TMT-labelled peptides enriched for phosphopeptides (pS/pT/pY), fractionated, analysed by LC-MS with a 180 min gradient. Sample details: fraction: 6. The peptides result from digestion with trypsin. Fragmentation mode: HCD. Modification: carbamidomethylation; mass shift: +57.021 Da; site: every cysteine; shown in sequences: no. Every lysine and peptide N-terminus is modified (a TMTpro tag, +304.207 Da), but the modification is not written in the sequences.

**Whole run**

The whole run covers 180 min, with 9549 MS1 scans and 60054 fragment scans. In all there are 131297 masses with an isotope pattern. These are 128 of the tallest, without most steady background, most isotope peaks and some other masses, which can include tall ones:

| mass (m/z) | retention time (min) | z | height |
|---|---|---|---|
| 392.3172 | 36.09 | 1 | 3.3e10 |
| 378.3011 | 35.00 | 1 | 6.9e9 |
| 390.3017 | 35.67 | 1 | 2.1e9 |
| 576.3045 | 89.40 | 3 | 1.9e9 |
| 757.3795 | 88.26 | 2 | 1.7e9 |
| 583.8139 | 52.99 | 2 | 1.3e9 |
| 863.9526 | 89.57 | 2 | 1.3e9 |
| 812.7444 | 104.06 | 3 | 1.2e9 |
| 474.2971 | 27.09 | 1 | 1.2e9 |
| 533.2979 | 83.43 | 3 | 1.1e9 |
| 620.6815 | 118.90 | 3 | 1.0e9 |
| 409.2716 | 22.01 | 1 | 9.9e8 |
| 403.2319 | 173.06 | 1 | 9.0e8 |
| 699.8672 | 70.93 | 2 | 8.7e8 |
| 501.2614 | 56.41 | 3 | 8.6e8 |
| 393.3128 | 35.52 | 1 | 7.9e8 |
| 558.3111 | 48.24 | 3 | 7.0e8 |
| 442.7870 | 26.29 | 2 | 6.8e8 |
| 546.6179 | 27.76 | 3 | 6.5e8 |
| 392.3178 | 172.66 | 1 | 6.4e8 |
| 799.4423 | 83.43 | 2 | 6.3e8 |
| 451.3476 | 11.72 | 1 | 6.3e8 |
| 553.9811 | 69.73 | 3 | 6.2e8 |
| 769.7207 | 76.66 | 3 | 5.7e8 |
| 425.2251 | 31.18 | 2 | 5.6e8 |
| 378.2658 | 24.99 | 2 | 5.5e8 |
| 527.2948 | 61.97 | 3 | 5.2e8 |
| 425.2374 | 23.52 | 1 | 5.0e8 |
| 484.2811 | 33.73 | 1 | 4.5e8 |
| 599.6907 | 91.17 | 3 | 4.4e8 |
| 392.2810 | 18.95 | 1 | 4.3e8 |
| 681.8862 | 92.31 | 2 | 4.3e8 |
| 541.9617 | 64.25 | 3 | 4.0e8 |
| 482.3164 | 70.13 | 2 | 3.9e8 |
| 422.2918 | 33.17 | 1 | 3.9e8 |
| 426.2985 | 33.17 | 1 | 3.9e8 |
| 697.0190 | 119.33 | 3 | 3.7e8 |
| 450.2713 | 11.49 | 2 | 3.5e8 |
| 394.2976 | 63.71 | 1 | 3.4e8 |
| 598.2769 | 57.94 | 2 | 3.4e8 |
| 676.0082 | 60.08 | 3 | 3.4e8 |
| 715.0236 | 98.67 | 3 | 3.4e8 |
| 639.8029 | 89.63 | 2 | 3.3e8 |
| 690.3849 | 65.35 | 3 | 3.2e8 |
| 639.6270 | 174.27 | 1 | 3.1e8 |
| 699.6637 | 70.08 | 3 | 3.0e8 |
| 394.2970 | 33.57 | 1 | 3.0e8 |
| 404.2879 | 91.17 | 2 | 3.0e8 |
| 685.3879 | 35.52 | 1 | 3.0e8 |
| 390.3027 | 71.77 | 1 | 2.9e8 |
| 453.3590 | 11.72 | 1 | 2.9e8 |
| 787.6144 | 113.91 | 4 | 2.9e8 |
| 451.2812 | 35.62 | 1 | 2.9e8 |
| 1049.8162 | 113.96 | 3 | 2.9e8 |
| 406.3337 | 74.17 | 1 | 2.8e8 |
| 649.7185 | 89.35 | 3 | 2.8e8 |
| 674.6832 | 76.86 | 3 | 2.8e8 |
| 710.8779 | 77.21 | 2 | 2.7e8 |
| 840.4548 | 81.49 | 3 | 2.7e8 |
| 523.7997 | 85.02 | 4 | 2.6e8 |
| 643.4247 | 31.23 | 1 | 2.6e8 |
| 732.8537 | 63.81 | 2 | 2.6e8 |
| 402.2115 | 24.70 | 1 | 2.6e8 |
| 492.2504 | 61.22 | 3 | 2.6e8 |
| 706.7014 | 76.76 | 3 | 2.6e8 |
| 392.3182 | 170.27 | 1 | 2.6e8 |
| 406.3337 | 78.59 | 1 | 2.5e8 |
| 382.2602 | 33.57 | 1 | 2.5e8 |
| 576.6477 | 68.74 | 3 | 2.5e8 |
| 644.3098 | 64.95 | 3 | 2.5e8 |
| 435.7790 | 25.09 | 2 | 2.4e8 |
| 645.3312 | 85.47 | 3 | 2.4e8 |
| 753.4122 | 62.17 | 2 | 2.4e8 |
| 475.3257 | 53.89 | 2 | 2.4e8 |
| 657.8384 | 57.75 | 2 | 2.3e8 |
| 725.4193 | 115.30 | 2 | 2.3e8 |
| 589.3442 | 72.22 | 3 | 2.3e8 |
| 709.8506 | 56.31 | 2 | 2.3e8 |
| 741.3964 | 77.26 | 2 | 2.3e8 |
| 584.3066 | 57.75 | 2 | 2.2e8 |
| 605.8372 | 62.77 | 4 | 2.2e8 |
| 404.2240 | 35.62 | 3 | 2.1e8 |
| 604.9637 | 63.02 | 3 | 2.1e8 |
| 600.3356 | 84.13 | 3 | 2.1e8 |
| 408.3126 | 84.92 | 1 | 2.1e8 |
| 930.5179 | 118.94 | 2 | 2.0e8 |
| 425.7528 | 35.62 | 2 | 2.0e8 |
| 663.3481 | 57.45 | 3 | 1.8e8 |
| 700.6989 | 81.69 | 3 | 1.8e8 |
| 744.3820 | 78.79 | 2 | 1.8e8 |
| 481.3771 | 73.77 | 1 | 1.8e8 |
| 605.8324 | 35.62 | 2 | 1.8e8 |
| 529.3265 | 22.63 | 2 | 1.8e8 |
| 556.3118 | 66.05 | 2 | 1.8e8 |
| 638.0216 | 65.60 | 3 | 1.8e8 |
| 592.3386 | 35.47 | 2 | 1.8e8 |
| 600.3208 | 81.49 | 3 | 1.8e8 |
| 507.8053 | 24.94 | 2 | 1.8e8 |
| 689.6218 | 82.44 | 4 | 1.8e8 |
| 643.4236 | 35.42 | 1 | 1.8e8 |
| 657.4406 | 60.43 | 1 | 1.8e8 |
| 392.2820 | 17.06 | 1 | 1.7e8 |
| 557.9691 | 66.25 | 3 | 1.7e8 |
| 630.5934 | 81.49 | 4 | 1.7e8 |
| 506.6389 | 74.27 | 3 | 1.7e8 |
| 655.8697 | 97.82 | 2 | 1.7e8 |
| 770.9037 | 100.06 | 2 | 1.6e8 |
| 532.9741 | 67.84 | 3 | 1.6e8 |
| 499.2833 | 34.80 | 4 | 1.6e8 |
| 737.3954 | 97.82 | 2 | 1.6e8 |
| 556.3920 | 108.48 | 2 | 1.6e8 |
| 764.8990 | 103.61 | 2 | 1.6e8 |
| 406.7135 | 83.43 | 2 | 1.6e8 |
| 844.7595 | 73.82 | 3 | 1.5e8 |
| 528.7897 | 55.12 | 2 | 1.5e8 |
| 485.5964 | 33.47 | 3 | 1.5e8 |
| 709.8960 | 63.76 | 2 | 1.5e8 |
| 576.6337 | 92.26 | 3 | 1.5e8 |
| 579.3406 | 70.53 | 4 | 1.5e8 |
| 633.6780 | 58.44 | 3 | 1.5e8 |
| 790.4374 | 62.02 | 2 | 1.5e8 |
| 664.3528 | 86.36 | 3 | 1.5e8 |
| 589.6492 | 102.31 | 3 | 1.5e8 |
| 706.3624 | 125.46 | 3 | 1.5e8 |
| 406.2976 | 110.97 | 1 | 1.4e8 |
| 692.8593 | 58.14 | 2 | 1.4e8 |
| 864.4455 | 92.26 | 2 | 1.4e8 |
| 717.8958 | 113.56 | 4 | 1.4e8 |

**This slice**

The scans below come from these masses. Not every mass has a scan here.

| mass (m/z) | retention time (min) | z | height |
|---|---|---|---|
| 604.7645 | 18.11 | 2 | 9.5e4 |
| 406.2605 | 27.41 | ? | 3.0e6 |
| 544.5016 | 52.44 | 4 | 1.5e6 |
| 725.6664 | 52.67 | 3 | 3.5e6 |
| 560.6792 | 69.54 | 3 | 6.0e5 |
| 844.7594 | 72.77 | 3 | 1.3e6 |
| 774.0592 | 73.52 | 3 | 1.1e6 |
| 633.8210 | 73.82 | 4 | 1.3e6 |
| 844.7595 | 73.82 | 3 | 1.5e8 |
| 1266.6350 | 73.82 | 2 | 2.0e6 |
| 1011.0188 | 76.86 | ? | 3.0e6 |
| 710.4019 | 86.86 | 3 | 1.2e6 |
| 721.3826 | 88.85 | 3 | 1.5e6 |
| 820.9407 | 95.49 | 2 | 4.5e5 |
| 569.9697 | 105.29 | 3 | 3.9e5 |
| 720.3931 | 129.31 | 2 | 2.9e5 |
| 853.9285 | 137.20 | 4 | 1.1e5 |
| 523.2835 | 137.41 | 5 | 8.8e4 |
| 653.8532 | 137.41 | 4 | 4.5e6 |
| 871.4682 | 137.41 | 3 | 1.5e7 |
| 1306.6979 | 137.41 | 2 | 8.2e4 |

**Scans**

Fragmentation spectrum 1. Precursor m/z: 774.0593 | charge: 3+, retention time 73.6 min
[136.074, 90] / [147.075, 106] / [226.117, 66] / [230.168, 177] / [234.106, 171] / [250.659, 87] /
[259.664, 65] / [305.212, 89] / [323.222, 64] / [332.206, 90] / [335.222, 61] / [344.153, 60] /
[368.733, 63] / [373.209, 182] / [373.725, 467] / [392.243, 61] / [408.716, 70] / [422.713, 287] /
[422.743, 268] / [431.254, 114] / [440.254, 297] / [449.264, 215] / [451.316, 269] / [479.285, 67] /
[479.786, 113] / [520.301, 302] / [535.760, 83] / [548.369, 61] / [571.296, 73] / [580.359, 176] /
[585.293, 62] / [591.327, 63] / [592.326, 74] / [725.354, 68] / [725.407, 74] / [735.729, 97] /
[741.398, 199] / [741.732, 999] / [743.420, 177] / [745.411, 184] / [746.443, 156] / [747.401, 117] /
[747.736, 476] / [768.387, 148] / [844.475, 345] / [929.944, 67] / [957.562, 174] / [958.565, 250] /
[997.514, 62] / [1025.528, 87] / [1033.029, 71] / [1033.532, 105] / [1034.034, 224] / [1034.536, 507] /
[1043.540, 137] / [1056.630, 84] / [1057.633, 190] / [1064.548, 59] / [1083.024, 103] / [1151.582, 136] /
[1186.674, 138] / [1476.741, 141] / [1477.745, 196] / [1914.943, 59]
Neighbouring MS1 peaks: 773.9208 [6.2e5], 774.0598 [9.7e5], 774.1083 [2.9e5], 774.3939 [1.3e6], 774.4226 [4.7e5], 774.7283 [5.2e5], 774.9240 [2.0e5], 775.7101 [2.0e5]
Interpretation: TTRT[Phospho]PEVSGYTYEK
ID confidence: fairly confident, 95%
Also possible: none close
Labelled peaks:
* 451.316 = y1
* 580.359 = y2
* 743.420 = y3
* 844.475 = y4
* 1064.548 = y6
* 1151.582 = y7
* 1476.741 = y10
* 332.206 = b3^2+
* 422.713 = b4^2+
* 535.760 = b6^2+
* 585.293 = b7^2+
* 725.407 = y3-18
* 746.443 = b4-98
* 373.725 = b4-98^2+
* 741.398 = prec-98^3+
* 768.387 = prec-17^3+
* 136.074 = imm Y
* 305.212 = whole tag
* 1477.745 = y10 M+1

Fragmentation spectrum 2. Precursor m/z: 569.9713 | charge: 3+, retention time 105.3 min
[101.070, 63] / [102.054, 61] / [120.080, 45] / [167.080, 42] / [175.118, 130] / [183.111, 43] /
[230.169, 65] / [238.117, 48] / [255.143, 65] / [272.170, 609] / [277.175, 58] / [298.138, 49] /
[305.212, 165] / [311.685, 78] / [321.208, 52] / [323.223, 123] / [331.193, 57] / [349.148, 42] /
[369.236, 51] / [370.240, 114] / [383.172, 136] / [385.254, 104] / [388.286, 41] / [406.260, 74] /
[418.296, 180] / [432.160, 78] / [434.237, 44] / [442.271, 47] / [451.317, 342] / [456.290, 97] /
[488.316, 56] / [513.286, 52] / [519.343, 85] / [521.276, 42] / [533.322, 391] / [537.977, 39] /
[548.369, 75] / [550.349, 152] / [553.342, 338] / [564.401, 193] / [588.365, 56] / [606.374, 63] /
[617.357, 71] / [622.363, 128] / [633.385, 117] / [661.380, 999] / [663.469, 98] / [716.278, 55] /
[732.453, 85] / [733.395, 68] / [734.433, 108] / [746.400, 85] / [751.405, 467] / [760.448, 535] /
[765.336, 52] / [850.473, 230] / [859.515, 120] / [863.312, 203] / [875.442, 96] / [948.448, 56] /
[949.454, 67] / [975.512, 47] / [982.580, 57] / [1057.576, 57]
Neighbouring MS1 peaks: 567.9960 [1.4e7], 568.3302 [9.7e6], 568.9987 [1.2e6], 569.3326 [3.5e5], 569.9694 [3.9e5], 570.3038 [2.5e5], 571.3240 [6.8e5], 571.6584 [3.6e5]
Interpretation: LDQVVES[Phospho]PAIPR
ID confidence: confident, 99%
Also possible: none close
Labelled peaks:
* 175.118 = y1
* 272.170 = y2
* 385.254 = y3
* 456.290 = y4
* 553.342 = y5
* 277.175 = y5^2+
* 948.448 = y8
* 418.296 = b1
* 533.322 = b2
* 661.380 = b3
* 760.448 = b4
* 859.515 = b5
* 255.143 = y2-17
* 622.363 = y6-98
* 311.685 = y6-98^2+
* 751.405 = y7-98
* 850.473 = y8-98
* 1057.576 = b7-98
* 633.385 = a3
* 732.453 = a4
* 101.070 = imm Q
* 102.054 = imm E
* 305.212 = whole tag

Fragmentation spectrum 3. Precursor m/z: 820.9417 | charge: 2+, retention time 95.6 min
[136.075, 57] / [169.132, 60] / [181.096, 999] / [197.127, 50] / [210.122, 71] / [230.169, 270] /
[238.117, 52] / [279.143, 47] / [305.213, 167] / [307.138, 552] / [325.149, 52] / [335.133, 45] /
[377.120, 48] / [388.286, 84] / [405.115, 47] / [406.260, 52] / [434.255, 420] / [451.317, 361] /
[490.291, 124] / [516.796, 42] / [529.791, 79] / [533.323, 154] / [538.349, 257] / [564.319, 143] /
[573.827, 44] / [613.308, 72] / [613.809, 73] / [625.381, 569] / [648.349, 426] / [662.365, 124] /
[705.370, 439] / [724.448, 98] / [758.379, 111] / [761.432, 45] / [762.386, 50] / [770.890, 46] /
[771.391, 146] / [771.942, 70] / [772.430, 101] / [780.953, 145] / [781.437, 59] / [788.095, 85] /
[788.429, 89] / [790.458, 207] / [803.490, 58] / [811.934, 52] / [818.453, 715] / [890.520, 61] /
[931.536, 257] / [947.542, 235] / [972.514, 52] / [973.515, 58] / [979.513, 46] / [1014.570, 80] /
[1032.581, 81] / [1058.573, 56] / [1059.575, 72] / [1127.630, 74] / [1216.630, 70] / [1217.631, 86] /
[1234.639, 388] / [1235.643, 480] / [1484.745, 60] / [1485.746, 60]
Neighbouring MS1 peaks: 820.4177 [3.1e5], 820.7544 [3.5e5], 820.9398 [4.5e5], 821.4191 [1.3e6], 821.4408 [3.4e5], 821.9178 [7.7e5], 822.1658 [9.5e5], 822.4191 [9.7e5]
Interpretation: EIDVS[Phospho]YVK
ID confidence: doubtful, 30%
Also possible: EIDVSY[Phospho]VK (doubtful, 15%)
Labelled peaks for the first candidate:
* 451.317 = y1
* 979.513 = y5
* 434.255 = b1
* 662.365 = b3
* 761.432 = b4
* 406.260 = a1
* 811.934 = prec-18^2+
* 136.075 = imm Y
* 305.213 = whole tag

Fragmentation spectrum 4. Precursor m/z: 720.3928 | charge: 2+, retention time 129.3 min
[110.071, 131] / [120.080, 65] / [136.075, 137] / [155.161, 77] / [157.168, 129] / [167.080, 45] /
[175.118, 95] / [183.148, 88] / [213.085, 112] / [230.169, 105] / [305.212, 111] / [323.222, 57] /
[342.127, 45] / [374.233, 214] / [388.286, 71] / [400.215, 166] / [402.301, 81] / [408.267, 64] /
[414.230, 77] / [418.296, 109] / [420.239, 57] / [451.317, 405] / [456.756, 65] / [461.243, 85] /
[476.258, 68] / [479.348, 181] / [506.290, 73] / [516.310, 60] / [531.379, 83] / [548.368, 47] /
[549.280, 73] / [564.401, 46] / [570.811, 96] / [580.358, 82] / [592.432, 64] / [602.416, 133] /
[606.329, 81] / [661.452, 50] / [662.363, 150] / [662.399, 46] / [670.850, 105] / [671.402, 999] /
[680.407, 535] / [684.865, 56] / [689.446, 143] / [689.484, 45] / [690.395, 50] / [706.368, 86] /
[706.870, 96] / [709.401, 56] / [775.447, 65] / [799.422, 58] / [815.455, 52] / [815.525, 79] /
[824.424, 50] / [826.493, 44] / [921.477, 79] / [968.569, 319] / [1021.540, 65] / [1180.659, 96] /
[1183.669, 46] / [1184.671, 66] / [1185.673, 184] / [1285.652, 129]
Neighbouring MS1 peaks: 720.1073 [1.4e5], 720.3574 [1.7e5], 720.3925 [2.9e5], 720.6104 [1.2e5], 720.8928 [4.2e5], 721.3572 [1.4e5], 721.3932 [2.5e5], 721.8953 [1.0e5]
Interpretation: S[Phospho]PLLEIVER
ID confidence: tentative, 40%
Also possible: none close
Labelled peaks:
* 175.118 = y1
* 516.310 = y4
* 968.569 = y8
* 826.493 = b5-98
* 671.402 = prec-98^2+
* 305.212 = whole tag

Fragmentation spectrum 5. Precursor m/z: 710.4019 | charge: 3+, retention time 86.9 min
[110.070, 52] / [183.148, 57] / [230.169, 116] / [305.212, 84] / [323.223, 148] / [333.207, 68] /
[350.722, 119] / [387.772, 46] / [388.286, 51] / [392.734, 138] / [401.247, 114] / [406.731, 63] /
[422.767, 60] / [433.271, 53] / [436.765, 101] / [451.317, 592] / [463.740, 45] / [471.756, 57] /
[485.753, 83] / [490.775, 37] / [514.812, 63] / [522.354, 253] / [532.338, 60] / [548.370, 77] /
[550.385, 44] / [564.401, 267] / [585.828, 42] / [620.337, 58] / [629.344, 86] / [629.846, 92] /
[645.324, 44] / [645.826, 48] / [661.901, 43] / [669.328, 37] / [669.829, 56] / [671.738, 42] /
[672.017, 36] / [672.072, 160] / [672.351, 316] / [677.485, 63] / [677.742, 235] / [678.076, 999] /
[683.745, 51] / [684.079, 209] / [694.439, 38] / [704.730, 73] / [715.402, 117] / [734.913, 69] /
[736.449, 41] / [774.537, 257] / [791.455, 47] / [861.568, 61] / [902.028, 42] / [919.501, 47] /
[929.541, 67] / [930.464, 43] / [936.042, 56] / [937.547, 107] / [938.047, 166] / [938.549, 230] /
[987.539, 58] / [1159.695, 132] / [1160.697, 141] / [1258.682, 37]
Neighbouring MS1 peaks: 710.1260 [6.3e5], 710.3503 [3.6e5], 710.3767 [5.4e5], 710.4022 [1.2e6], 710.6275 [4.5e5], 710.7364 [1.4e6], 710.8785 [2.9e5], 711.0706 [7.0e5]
Interpretation: GRLS[Phospho]TAPSNSPILK
ID confidence: fairly confident, 90%
Also possible: GRLST[Phospho]APSNSPILK (doubtful, 5%)
Labelled peaks for the first candidate:
* 451.317 = y1
* 564.401 = y2
* 677.485 = y3
* 774.537 = y4
* 387.772 = y4^2+
* 861.568 = y5
* 1159.695 = y8
* 485.753 = b6^2+
* 350.722 = b4-98^2+
* 401.247 = b5-98^2+
* 436.765 = b6-98^2+
* 585.828 = b9-98^2+
* 629.344 = b10-98^2+
* 669.328 = b10-18^2+
* 677.742 = prec-98^3+
* 704.730 = prec-17^3+
* 305.212 = whole tag
* 629.846 = b10-98^2+ M+1
* 669.829 = b10-18^2+ M+1
* 1160.697 = y8 M+1

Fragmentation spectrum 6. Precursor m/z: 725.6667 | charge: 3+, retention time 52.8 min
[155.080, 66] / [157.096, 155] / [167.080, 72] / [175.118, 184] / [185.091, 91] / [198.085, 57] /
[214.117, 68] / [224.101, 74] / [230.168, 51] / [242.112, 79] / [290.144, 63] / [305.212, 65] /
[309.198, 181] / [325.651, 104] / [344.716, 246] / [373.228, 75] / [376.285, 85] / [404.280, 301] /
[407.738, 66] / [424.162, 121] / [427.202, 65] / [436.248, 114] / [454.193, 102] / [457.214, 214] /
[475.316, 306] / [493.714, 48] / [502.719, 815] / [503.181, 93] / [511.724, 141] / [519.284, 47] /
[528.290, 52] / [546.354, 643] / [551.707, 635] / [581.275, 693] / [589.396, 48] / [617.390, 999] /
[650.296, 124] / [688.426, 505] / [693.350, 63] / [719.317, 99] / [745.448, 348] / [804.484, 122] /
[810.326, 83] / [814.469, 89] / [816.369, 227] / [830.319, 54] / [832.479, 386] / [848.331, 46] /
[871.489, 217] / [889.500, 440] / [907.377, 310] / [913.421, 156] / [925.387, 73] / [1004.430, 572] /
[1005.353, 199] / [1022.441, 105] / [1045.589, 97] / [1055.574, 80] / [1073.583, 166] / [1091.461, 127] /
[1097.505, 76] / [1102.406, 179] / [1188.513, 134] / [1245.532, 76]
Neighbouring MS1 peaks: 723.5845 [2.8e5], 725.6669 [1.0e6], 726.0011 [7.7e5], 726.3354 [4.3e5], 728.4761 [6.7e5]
Interpretation: VAAAAGSGPSPPCS[Phospho]PGHDR
ID confidence: confident, 99%
Also possible: none close
Labelled peaks:
* 175.118 = y1
* 290.144 = y2
* 427.202 = y3
* 581.275 = y5
* 1005.353 = y8
* 503.181 = y8^2+
* 1102.406 = y9
* 551.707 = y9^2+
* 404.280 = b1
* 475.316 = b2
* 546.354 = b3
* 617.390 = b4
* 688.426 = b5
* 745.448 = b6
* 832.479 = b7
* 889.500 = b8
* 1073.583 = b10
* 650.296 = y6-98
* 325.651 = y6-98^2+
* 810.326 = y7-98
* 907.377 = y8-98
* 454.193 = y8-98^2+
* 1004.430 = y9-98
* 502.719 = y9-98^2+
* 1091.461 = y10-98
* 1188.513 = y11-98
* 1245.532 = y12-98
* 814.469 = b7-18
* 871.489 = b8-18
* 1055.574 = b10-18
* 376.285 = a1
* 589.396 = a4
* 804.484 = a7
* 1045.589 = a10
* 155.080 = internal GP
* 157.096 = internal PS-28
* 167.080 = internal PS-18
* 185.091 = internal PS
* 214.117 = internal AAA
* 224.101 = internal SGP-18
* 242.112 = internal SGP
* 305.212 = whole tag

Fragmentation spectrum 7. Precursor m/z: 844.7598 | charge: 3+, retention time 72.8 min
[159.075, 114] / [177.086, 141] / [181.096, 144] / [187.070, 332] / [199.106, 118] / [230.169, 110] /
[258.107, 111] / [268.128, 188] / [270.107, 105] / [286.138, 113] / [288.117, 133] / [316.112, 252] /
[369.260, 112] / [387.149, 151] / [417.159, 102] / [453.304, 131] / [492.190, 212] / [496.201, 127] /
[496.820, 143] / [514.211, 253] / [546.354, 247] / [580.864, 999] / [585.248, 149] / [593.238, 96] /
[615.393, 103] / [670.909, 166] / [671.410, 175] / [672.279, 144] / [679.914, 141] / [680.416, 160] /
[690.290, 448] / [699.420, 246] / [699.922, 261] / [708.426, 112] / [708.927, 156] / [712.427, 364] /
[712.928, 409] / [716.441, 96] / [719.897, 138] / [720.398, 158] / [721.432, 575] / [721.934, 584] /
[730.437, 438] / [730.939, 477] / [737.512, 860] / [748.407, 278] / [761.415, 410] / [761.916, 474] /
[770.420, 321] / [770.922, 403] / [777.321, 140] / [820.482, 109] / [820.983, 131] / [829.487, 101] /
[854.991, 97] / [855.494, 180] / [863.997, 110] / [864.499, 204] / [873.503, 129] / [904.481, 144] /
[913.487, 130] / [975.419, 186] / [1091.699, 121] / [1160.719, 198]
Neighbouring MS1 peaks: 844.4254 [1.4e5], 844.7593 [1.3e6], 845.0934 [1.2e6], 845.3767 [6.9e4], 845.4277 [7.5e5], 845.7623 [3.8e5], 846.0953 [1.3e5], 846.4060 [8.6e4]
Interpretation: KPASVS[Phospho]PTTPTSPTEGEAS
ID confidence: confident, 99%
Also possible: none close
Labelled peaks:
* 177.086 = y2
* 492.190 = y5
* 593.238 = y6
* 690.290 = y7
* 777.321 = y8
* 975.419 = y10
* 737.512 = b1
* 369.260 = b1^2+
* 453.304 = b3^2+
* 496.820 = b4^2+
* 1091.699 = b5
* 546.354 = b5^2+
* 159.075 = y2-18
* 288.117 = y3-18
* 672.279 = y7-18
* 1160.719 = b6-98
* 580.864 = b6-98^2+
* 679.914 = b8-98^2+
* 719.897 = b8-18^2+
* 730.437 = b9-98^2+
* 770.420 = b9-18^2+
* 829.487 = b11-98^2+
* 181.096 = internal PT-18
* 187.070 = internal EG
* 199.106 = internal PT
* 258.107 = internal GEA
* 268.128 = internal PTS-18
* 286.138 = internal PTS
* 316.112 = internal EGE
* 387.149 = internal EGEA
* 417.159 = internal TEGE
* 514.211 = internal PTEGE
* 585.248 = internal PTEGEA
* 680.416 = b8-98^2+ M+1
* 720.398 = b8-18^2+ M+1
* 730.939 = b9-98^2+ M+1
* 770.922 = b9-18^2+ M+1

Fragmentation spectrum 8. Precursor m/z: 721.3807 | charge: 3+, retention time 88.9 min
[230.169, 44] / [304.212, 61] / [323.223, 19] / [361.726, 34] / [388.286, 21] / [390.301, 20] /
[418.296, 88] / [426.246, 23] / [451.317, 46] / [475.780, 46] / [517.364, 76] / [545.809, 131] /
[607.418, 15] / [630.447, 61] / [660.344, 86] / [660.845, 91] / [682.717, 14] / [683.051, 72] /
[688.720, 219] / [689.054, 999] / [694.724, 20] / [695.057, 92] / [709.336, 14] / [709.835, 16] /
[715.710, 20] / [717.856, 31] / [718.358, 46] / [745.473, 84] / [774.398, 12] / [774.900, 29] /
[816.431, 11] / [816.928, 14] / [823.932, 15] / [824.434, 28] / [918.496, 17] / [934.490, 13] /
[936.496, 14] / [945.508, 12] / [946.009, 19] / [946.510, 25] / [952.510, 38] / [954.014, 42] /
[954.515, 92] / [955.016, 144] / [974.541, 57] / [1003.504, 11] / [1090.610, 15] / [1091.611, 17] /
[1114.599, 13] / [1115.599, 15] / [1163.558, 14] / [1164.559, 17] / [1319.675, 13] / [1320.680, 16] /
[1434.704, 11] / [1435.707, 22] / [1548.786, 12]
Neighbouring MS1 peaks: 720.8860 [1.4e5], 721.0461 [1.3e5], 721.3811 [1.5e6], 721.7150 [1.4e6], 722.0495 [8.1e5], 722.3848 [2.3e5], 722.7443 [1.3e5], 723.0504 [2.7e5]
Interpretation: IVLNFT[Phospho]TM[Oxidation]DLYK
ID confidence: tentative, 50%
Also possible: IVLNFTT[Phospho]M[Oxidation]DLYK (doubtful, 30%)
Labelled peaks for the first candidate:
* 451.317 = y1
* 709.835 = y8^2+
* 418.296 = b1
* 517.364 = b2
* 630.447 = b3
* 1320.680 = b8
* 1435.707 = b9
* 1548.786 = b10
* 660.845 = y8-98^2+
* 1434.704 = y9-98
* 717.856 = y9-98^2+
* 774.398 = y10-98^2+
* 823.932 = y11-98^2+
* 390.301 = a1
* 688.720 = prec-98^3+
* 715.710 = prec-17^3+
* 718.358 = y9-98^2+ M+1
* 824.434 = y11-98^2+ M+1

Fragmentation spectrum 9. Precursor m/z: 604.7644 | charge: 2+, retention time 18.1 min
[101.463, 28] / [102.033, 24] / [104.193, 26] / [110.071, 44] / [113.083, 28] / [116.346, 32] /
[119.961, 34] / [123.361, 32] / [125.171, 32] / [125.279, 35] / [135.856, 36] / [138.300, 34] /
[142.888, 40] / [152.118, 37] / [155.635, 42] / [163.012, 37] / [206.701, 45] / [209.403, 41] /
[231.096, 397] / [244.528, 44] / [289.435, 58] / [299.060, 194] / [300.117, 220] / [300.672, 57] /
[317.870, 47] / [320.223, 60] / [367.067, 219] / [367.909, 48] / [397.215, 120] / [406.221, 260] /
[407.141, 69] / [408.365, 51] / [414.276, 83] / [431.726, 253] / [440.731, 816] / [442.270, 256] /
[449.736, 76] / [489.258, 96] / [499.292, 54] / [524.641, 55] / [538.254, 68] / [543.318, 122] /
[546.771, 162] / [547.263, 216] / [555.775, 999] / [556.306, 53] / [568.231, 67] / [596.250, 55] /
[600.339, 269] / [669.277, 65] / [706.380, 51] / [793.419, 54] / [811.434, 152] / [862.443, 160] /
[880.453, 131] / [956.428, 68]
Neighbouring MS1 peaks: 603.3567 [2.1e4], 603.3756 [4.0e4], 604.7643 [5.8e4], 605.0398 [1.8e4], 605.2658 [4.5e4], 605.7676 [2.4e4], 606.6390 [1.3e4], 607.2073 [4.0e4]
Interpretation: HTGPNS[Phospho]PD
ID confidence: confident, 99%
Also possible: none close
Labelled peaks:
* 231.096 = y2
* 442.270 = b1
* 543.318 = b2
* 600.339 = b3
* 811.434 = b5
* 406.221 = b5^2+
* 300.117 = y3-98
* 568.231 = y6-98
* 669.277 = y7-98
* 793.419 = b5-18
* 397.215 = b5-18^2+
* 880.453 = b6-98
* 440.731 = b6-98^2+
* 489.258 = b7-98^2+
* 414.276 = a1
* 555.775 = prec-98^2+
* 596.250 = prec-17^2+
* 110.071 = imm H

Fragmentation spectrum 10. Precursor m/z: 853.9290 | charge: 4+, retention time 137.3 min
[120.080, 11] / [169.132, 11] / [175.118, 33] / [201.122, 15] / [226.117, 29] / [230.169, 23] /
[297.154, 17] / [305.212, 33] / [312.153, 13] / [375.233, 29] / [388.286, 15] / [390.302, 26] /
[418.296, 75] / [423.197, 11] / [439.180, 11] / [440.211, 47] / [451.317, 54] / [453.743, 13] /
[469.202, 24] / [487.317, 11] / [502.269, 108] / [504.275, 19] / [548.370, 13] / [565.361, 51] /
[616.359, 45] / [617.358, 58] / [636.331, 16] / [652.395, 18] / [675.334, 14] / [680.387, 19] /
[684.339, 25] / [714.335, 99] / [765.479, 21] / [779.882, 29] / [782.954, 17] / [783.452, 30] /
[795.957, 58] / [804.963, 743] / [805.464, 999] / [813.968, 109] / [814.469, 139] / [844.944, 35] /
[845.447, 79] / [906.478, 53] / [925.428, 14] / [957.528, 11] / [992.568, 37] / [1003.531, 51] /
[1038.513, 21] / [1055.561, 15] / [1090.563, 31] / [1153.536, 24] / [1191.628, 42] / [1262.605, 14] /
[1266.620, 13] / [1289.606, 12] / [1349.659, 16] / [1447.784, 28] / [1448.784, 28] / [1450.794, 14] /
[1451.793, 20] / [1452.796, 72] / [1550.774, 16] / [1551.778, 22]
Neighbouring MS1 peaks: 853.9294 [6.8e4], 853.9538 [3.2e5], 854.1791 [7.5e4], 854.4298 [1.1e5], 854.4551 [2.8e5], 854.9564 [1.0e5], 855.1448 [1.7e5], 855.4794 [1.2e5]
Interpretation: S[Phospho]IEPGGIDITLSSSLPQAGDSPPEDNK
ID confidence: fairly confident, 90%
Also possible: none close
Labelled peaks:
* 451.317 = y1
* 565.361 = y2
* 680.387 = y3
* 906.478 = y5
* 453.743 = y5^2+
* 1003.531 = y6
* 502.269 = y6^2+
* 1090.563 = y7
* 1262.605 = y9
* 779.882 = y12^2+
* 714.335 = b3
* 925.428 = b6
* 1038.513 = b7
* 1153.536 = b8
* 1266.620 = b9
* 487.317 = b2-98
* 616.359 = b3-98
* 1055.561 = b8-98
* 1349.659 = b10-18
* 305.212 = whole tag

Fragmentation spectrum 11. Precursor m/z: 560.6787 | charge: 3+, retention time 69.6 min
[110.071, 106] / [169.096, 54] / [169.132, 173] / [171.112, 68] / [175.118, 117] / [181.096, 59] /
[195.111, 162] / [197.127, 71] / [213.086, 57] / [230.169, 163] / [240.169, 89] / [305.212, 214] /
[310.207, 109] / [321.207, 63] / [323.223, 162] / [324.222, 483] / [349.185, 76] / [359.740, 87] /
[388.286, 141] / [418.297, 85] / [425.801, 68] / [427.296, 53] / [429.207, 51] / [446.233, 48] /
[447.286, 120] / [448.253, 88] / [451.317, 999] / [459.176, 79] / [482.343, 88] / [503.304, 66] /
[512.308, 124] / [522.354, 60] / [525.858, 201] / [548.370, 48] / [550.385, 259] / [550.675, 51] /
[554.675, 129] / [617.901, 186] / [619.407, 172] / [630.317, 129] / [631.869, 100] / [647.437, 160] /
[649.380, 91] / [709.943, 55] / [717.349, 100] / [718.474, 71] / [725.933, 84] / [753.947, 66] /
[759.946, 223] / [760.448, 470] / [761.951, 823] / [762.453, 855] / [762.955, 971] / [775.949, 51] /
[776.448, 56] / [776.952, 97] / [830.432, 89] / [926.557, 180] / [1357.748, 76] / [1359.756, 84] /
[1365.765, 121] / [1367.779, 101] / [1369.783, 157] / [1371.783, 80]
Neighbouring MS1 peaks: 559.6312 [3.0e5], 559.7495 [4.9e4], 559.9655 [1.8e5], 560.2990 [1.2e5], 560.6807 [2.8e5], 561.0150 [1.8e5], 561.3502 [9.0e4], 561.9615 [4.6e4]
Interpretation: LKLSPSPSSR
ID confidence: fairly confident, 90%
Also possible: none close
Labelled peaks:
* 175.118 = y1
* 349.185 = y3
* 446.233 = y4
* 630.317 = y6
* 717.349 = y7
* 830.432 = y8
* 631.869 = y9^2+
* 418.297 = b1
* 425.801 = b2^2+
* 482.343 = b3^2+
* 525.858 = b4^2+
* 617.901 = b6^2+
* 709.943 = b8^2+
* 429.207 = y4-17
* 554.675 = prec-18^3+
* 305.212 = whole tag

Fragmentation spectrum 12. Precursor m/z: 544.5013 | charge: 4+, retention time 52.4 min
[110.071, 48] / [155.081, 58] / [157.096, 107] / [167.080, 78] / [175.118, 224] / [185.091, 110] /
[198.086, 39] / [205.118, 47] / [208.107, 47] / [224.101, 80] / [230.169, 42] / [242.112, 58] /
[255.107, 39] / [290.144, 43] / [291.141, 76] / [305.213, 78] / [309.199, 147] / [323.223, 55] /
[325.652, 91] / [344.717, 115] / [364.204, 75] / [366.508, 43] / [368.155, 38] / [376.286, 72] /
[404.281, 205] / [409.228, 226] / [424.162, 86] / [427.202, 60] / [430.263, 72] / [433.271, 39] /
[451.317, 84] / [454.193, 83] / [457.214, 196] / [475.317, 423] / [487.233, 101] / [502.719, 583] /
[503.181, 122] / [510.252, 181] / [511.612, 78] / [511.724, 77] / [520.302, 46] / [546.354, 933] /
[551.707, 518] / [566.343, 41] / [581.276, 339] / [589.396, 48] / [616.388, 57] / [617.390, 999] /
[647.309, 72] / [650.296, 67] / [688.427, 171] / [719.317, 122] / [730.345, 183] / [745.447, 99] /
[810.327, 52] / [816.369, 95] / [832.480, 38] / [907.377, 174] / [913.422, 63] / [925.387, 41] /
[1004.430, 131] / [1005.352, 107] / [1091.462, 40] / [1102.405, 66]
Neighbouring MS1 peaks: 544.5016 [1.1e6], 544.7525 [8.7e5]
Same neutral mass as scan 6, in a different charge state and at about the same time. Recurring here: scan 6's y1, y2, y3, y5, y8, y8^2+, y9 and y9^2+.
Interpretation: VAAAAGSGPSPPCS[Phospho]PGHDR
ID confidence: confident, 99%
Also possible: none close
Labelled peaks:
* 175.118 = y1
* 290.144 = y2
* 427.202 = y3
* 581.276 = y5
* 291.141 = y5^2+
* 1005.352 = y8
* 503.181 = y8^2+
* 1102.405 = y9
* 551.707 = y9^2+
* 404.281 = b1
* 475.317 = b2
* 546.354 = b3
* 617.390 = b4
* 688.427 = b5
* 745.447 = b6
* 832.480 = b7
* 650.296 = y6-98
* 325.652 = y6-98^2+
* 810.327 = y7-98
* 907.377 = y8-98
* 454.193 = y8-98^2+
* 1004.430 = y9-98
* 502.719 = y9-98^2+
* 1091.462 = y10-98
* 376.286 = a1
* 589.396 = a4
* 155.081 = internal GP
* 157.096 = internal PS-28
* 167.080 = internal PS-18
* 185.091 = internal PS
* 224.101 = internal SGP-18
* 242.112 = internal SGP
* 110.071 = imm H
* 305.213 = whole tag

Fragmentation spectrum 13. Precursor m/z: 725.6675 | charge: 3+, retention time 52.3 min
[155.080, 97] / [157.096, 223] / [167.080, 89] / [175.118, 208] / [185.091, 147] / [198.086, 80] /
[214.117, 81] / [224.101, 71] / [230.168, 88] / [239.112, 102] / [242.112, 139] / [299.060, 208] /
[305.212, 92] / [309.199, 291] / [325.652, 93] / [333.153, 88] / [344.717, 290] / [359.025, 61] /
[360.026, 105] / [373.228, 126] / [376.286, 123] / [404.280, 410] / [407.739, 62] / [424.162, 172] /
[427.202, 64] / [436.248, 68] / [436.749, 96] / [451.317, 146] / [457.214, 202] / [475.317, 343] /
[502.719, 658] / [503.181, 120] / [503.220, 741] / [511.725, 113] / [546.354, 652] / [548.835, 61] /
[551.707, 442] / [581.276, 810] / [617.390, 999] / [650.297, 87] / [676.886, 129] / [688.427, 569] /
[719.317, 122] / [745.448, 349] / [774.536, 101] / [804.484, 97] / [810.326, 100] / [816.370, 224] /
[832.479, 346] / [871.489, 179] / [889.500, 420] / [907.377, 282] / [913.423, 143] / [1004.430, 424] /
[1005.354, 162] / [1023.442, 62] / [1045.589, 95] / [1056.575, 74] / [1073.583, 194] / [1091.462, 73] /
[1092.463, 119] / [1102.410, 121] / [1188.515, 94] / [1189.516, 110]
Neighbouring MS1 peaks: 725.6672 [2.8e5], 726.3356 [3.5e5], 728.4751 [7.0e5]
Same precursor as scan 6. The peaks in common include that scan's b10, y1, y3, y5, y8, y8^2+, y9 and y9^2+.
Interpretation: VAAAAGSGPSPPCS[Phospho]PGHDR
ID confidence: confident, 99%
Also possible: none close
Labelled peaks:
* 175.118 = y1
* 427.202 = y3
* 581.276 = y5
* 1005.354 = y8
* 503.181 = y8^2+
* 1102.410 = y9
* 551.707 = y9^2+
* 404.280 = b1
* 475.317 = b2
* 546.354 = b3
* 617.390 = b4
* 688.427 = b5
* 745.448 = b6
* 832.479 = b7
* 889.500 = b8
* 1073.583 = b10
* 650.297 = y6-98
* 325.652 = y6-98^2+
* 810.326 = y7-98
* 907.377 = y8-98
* 1004.430 = y9-98
* 502.719 = y9-98^2+
* 1091.462 = y10-98
* 1188.515 = y11-98
* 871.489 = b8-18
* 376.286 = a1
* 804.484 = a7
* 1045.589 = a10
* 155.080 = internal GP
* 157.096 = internal PS-28
* 167.080 = internal PS-18
* 185.091 = internal PS
* 214.117 = internal AAA
* 224.101 = internal SGP-18
* 242.112 = internal SGP
* 305.212 = whole tag
* 503.220 = y9-98^2+ M+1
* 1189.516 = y11-98 M+1

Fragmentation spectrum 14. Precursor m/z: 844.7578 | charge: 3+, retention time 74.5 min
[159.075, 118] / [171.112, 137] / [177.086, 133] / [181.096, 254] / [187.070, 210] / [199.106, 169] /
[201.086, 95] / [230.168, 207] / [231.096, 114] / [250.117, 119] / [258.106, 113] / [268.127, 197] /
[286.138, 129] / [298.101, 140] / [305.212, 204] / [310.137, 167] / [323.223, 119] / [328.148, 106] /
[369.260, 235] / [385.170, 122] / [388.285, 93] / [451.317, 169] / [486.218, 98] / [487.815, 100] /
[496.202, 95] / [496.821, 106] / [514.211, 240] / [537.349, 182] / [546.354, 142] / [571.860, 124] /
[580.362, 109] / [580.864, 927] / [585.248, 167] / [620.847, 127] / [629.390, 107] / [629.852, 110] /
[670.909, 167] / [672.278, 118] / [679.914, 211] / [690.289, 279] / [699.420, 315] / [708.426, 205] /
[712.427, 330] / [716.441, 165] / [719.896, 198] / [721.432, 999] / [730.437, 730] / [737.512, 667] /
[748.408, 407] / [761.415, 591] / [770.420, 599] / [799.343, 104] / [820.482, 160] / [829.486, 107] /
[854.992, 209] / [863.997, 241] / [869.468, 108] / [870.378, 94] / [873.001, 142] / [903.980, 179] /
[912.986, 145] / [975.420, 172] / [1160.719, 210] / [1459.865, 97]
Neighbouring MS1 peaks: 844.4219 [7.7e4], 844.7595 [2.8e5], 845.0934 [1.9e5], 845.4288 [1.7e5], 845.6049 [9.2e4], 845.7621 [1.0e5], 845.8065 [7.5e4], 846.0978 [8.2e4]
The same precursor as scan 7, but 2 min later. The peaks in common include scan 7's b1, b1^2+, b4^2+, b5^2+, y2, y7 and y10.
Interpretation: KPASVS[Phospho]PTTPTSPTEGEAS
ID confidence: leaning, 70%
Also possible: KPAS[Phospho]VSPTTPTSPTEGEAS (doubtful, 25%)
Labelled peaks for the first candidate:
* 177.086 = y2
* 690.289 = y7
* 975.420 = y10
* 737.512 = b1
* 369.260 = b1^2+
* 496.821 = b4^2+
* 546.354 = b5^2+
* 629.852 = b6^2+
* 159.075 = y2-18
* 672.278 = y7-18
* 487.815 = b4-18^2+
* 537.349 = b5-18^2+
* 1160.719 = b6-98
* 580.864 = b6-98^2+
* 620.847 = b6-18^2+
* 629.390 = b7-98^2+
* 679.914 = b8-98^2+
* 719.896 = b8-18^2+
* 1459.865 = b9-98
* 730.437 = b9-98^2+
* 770.420 = b9-18^2+
* 829.486 = b11-98^2+
* 869.468 = b11-18^2+
* 873.001 = b12-98^2+
* 912.986 = b12-18^2+
* 171.112 = internal PT-28
* 181.096 = internal PT-18
* 187.070 = internal EG
* 199.106 = internal PT
* 201.086 = internal EA
* 231.096 = internal TE
* 258.106 = internal GEA
* 268.127 = internal PTS-18
* 286.138 = internal PTS
* 310.137 = internal PTE-18
* 328.148 = internal PTE
* 385.170 = internal PTEG
* 514.211 = internal PTEGE
* 585.248 = internal PTEGEA
* 305.212 = whole tag

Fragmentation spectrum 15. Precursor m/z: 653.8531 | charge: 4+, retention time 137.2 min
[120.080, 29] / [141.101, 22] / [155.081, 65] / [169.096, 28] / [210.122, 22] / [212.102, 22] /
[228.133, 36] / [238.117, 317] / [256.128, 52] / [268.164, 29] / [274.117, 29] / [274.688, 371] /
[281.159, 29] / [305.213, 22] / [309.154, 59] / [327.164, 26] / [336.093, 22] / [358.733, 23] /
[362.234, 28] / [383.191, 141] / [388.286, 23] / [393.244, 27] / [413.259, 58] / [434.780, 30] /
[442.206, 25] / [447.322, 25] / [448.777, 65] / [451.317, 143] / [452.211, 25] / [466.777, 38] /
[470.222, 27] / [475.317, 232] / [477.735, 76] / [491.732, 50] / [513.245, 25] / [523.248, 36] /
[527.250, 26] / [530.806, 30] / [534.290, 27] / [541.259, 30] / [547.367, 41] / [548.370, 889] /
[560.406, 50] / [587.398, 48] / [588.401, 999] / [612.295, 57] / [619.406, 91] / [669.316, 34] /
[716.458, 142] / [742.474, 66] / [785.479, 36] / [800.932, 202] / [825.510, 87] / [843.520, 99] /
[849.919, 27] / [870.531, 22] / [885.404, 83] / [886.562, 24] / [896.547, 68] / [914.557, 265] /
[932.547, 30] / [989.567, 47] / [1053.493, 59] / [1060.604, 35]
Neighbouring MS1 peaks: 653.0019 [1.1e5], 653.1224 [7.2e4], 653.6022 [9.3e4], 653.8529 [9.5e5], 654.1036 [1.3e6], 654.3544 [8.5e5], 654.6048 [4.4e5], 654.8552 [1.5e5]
Interpretation: GLLPGTAPGLDSAAGFS[Phospho]PAPK
ID confidence: confident, 99%
Also possible: none close
Labelled peaks:
* 451.317 = y1
* 548.370 = y2
* 274.688 = y2^2+
* 619.406 = y3
* 716.458 = y4
* 358.733 = y4^2+
* 849.919 = y14^2+
* 362.234 = b1
* 475.317 = b2
* 588.401 = b3
* 742.474 = b5
* 843.520 = b6
* 914.557 = b7
* 785.479 = y5-98
* 393.244 = y5-98^2+
* 932.547 = y6-98
* 466.777 = y6-98^2+
* 989.567 = y7-98
* 1060.604 = y8-98
* 530.806 = y8-98^2+
* 800.932 = y14-98^2+
* 825.510 = b6-18
* 896.547 = b7-18
* 447.322 = a2
* 560.406 = a3
* 886.562 = a7
* 141.101 = internal AP-28
* 155.081 = internal PG
* 169.096 = internal AP
* 238.117 = internal PGT-18
* 256.128 = internal PGT
* 268.164 = internal LPG
* 327.164 = internal PGTA
* 336.093 = internal S[Phospho]PA
* 383.191 = internal PGLD
* 470.222 = internal PGLDS
* 541.259 = internal PGLDSA
* 120.080 = imm F
* 305.213 = whole tag

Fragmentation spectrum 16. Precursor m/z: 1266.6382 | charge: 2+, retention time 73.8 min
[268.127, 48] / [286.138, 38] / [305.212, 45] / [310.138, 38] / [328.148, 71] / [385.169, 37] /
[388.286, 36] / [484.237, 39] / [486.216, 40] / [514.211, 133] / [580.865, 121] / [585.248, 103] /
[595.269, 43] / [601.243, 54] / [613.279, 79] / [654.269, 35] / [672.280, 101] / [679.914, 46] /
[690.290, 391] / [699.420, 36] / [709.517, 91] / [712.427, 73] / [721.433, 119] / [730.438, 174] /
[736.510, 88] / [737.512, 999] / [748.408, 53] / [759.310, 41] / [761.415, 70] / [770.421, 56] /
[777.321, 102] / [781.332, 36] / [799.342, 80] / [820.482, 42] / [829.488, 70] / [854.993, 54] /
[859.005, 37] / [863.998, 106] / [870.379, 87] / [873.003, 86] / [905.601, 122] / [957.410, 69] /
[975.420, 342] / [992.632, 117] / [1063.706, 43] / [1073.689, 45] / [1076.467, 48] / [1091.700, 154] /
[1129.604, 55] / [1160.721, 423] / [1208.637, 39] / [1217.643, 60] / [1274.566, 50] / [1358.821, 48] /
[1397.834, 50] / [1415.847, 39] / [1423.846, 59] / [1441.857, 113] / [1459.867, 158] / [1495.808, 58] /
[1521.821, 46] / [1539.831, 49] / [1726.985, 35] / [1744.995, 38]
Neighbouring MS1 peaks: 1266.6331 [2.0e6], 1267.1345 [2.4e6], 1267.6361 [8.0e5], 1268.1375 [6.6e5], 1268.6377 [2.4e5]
The same neutral mass as scan 7, in a different charge state. The peaks in common include scan 7's b1, b5, y7, y8 and y10.
Interpretation: KPASVS[Phospho]PTTPTSPTEGEAS
ID confidence: confident, 99%
Also possible: none close
Labelled peaks:
* 690.290 = y7
* 777.321 = y8
* 975.420 = y10
* 1076.467 = y11
* 1274.566 = y13
* 737.512 = b1
* 905.601 = b3
* 992.632 = b4
* 1091.700 = b5
* 672.280 = y7-18
* 759.310 = y8-18
* 957.410 = y10-18
* 1073.689 = b5-18
* 1160.721 = b6-98
* 1358.821 = b8-98
* 1459.867 = b9-98
* 1539.831 = b9-18
* 730.438 = b9-98^2+
* 770.421 = b9-18^2+
* 829.488 = b11-98^2+
* 1744.995 = b12-98
* 873.003 = b12-98^2+
* 1129.604 = b17-98^2+
* 709.517 = a1
* 1063.706 = a5
* 1217.643 = prec-98^2+
* 268.127 = internal PTS-18
* 286.138 = internal PTS
* 310.138 = internal PTE-18
* 328.148 = internal PTE
* 385.169 = internal PTEG
* 484.237 = internal PTSPT
* 514.211 = internal PTEGE
* 585.248 = internal PTEGEA
* 613.279 = internal PTSPTE
* 305.212 = whole tag

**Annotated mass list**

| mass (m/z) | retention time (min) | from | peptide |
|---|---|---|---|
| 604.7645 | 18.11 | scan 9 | HTGPNS[Phospho]PD |
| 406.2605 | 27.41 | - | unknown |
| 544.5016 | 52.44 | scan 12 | VAAAAGSGPSPPCS[Phospho]PGHDR |
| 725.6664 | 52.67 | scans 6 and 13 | VAAAAGSGPSPPCS[Phospho]PGHDR |
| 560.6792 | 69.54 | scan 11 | LKLSPSPSSR |
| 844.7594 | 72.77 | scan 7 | KPASVS[Phospho]PTTPTSPTEGEAS |
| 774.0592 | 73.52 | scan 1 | TTRT[Phospho]PEVSGYTYEK |
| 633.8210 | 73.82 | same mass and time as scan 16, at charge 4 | KPASVS[Phospho]PTTPTSPTEGEAS |
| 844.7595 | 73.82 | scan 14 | KPASVS[Phospho]PTTPTSPTEGEAS (site uncertain) |
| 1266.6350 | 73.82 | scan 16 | KPASVS[Phospho]PTTPTSPTEGEAS |
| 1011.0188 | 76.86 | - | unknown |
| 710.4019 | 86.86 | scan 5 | GRLS[Phospho]TAPSNSPILK (site uncertain) |
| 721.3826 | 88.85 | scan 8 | IVLNFT[Phospho]TM[Oxidation]DLYK (site uncertain) |
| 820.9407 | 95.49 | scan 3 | EIDVS[Phospho]YVK (only a guess) |
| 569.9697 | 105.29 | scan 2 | LDQVVES[Phospho]PAIPR |
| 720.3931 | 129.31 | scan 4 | S[Phospho]PLLEIVER (only a guess) |
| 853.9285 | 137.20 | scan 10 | S[Phospho]IEPGGIDITLSSSLPQAGDSPPEDNK |
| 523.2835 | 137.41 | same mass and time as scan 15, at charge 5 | GLLPGTAPGLDSAAGFS[Phospho]PAPK |
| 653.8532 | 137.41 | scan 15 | GLLPGTAPGLDSAAGFS[Phospho]PAPK |
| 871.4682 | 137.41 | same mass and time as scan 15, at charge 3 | GLLPGTAPGLDSAAGFS[Phospho]PAPK |
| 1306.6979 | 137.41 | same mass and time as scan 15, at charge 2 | GLLPGTAPGLDSAAGFS[Phospho]PAPK |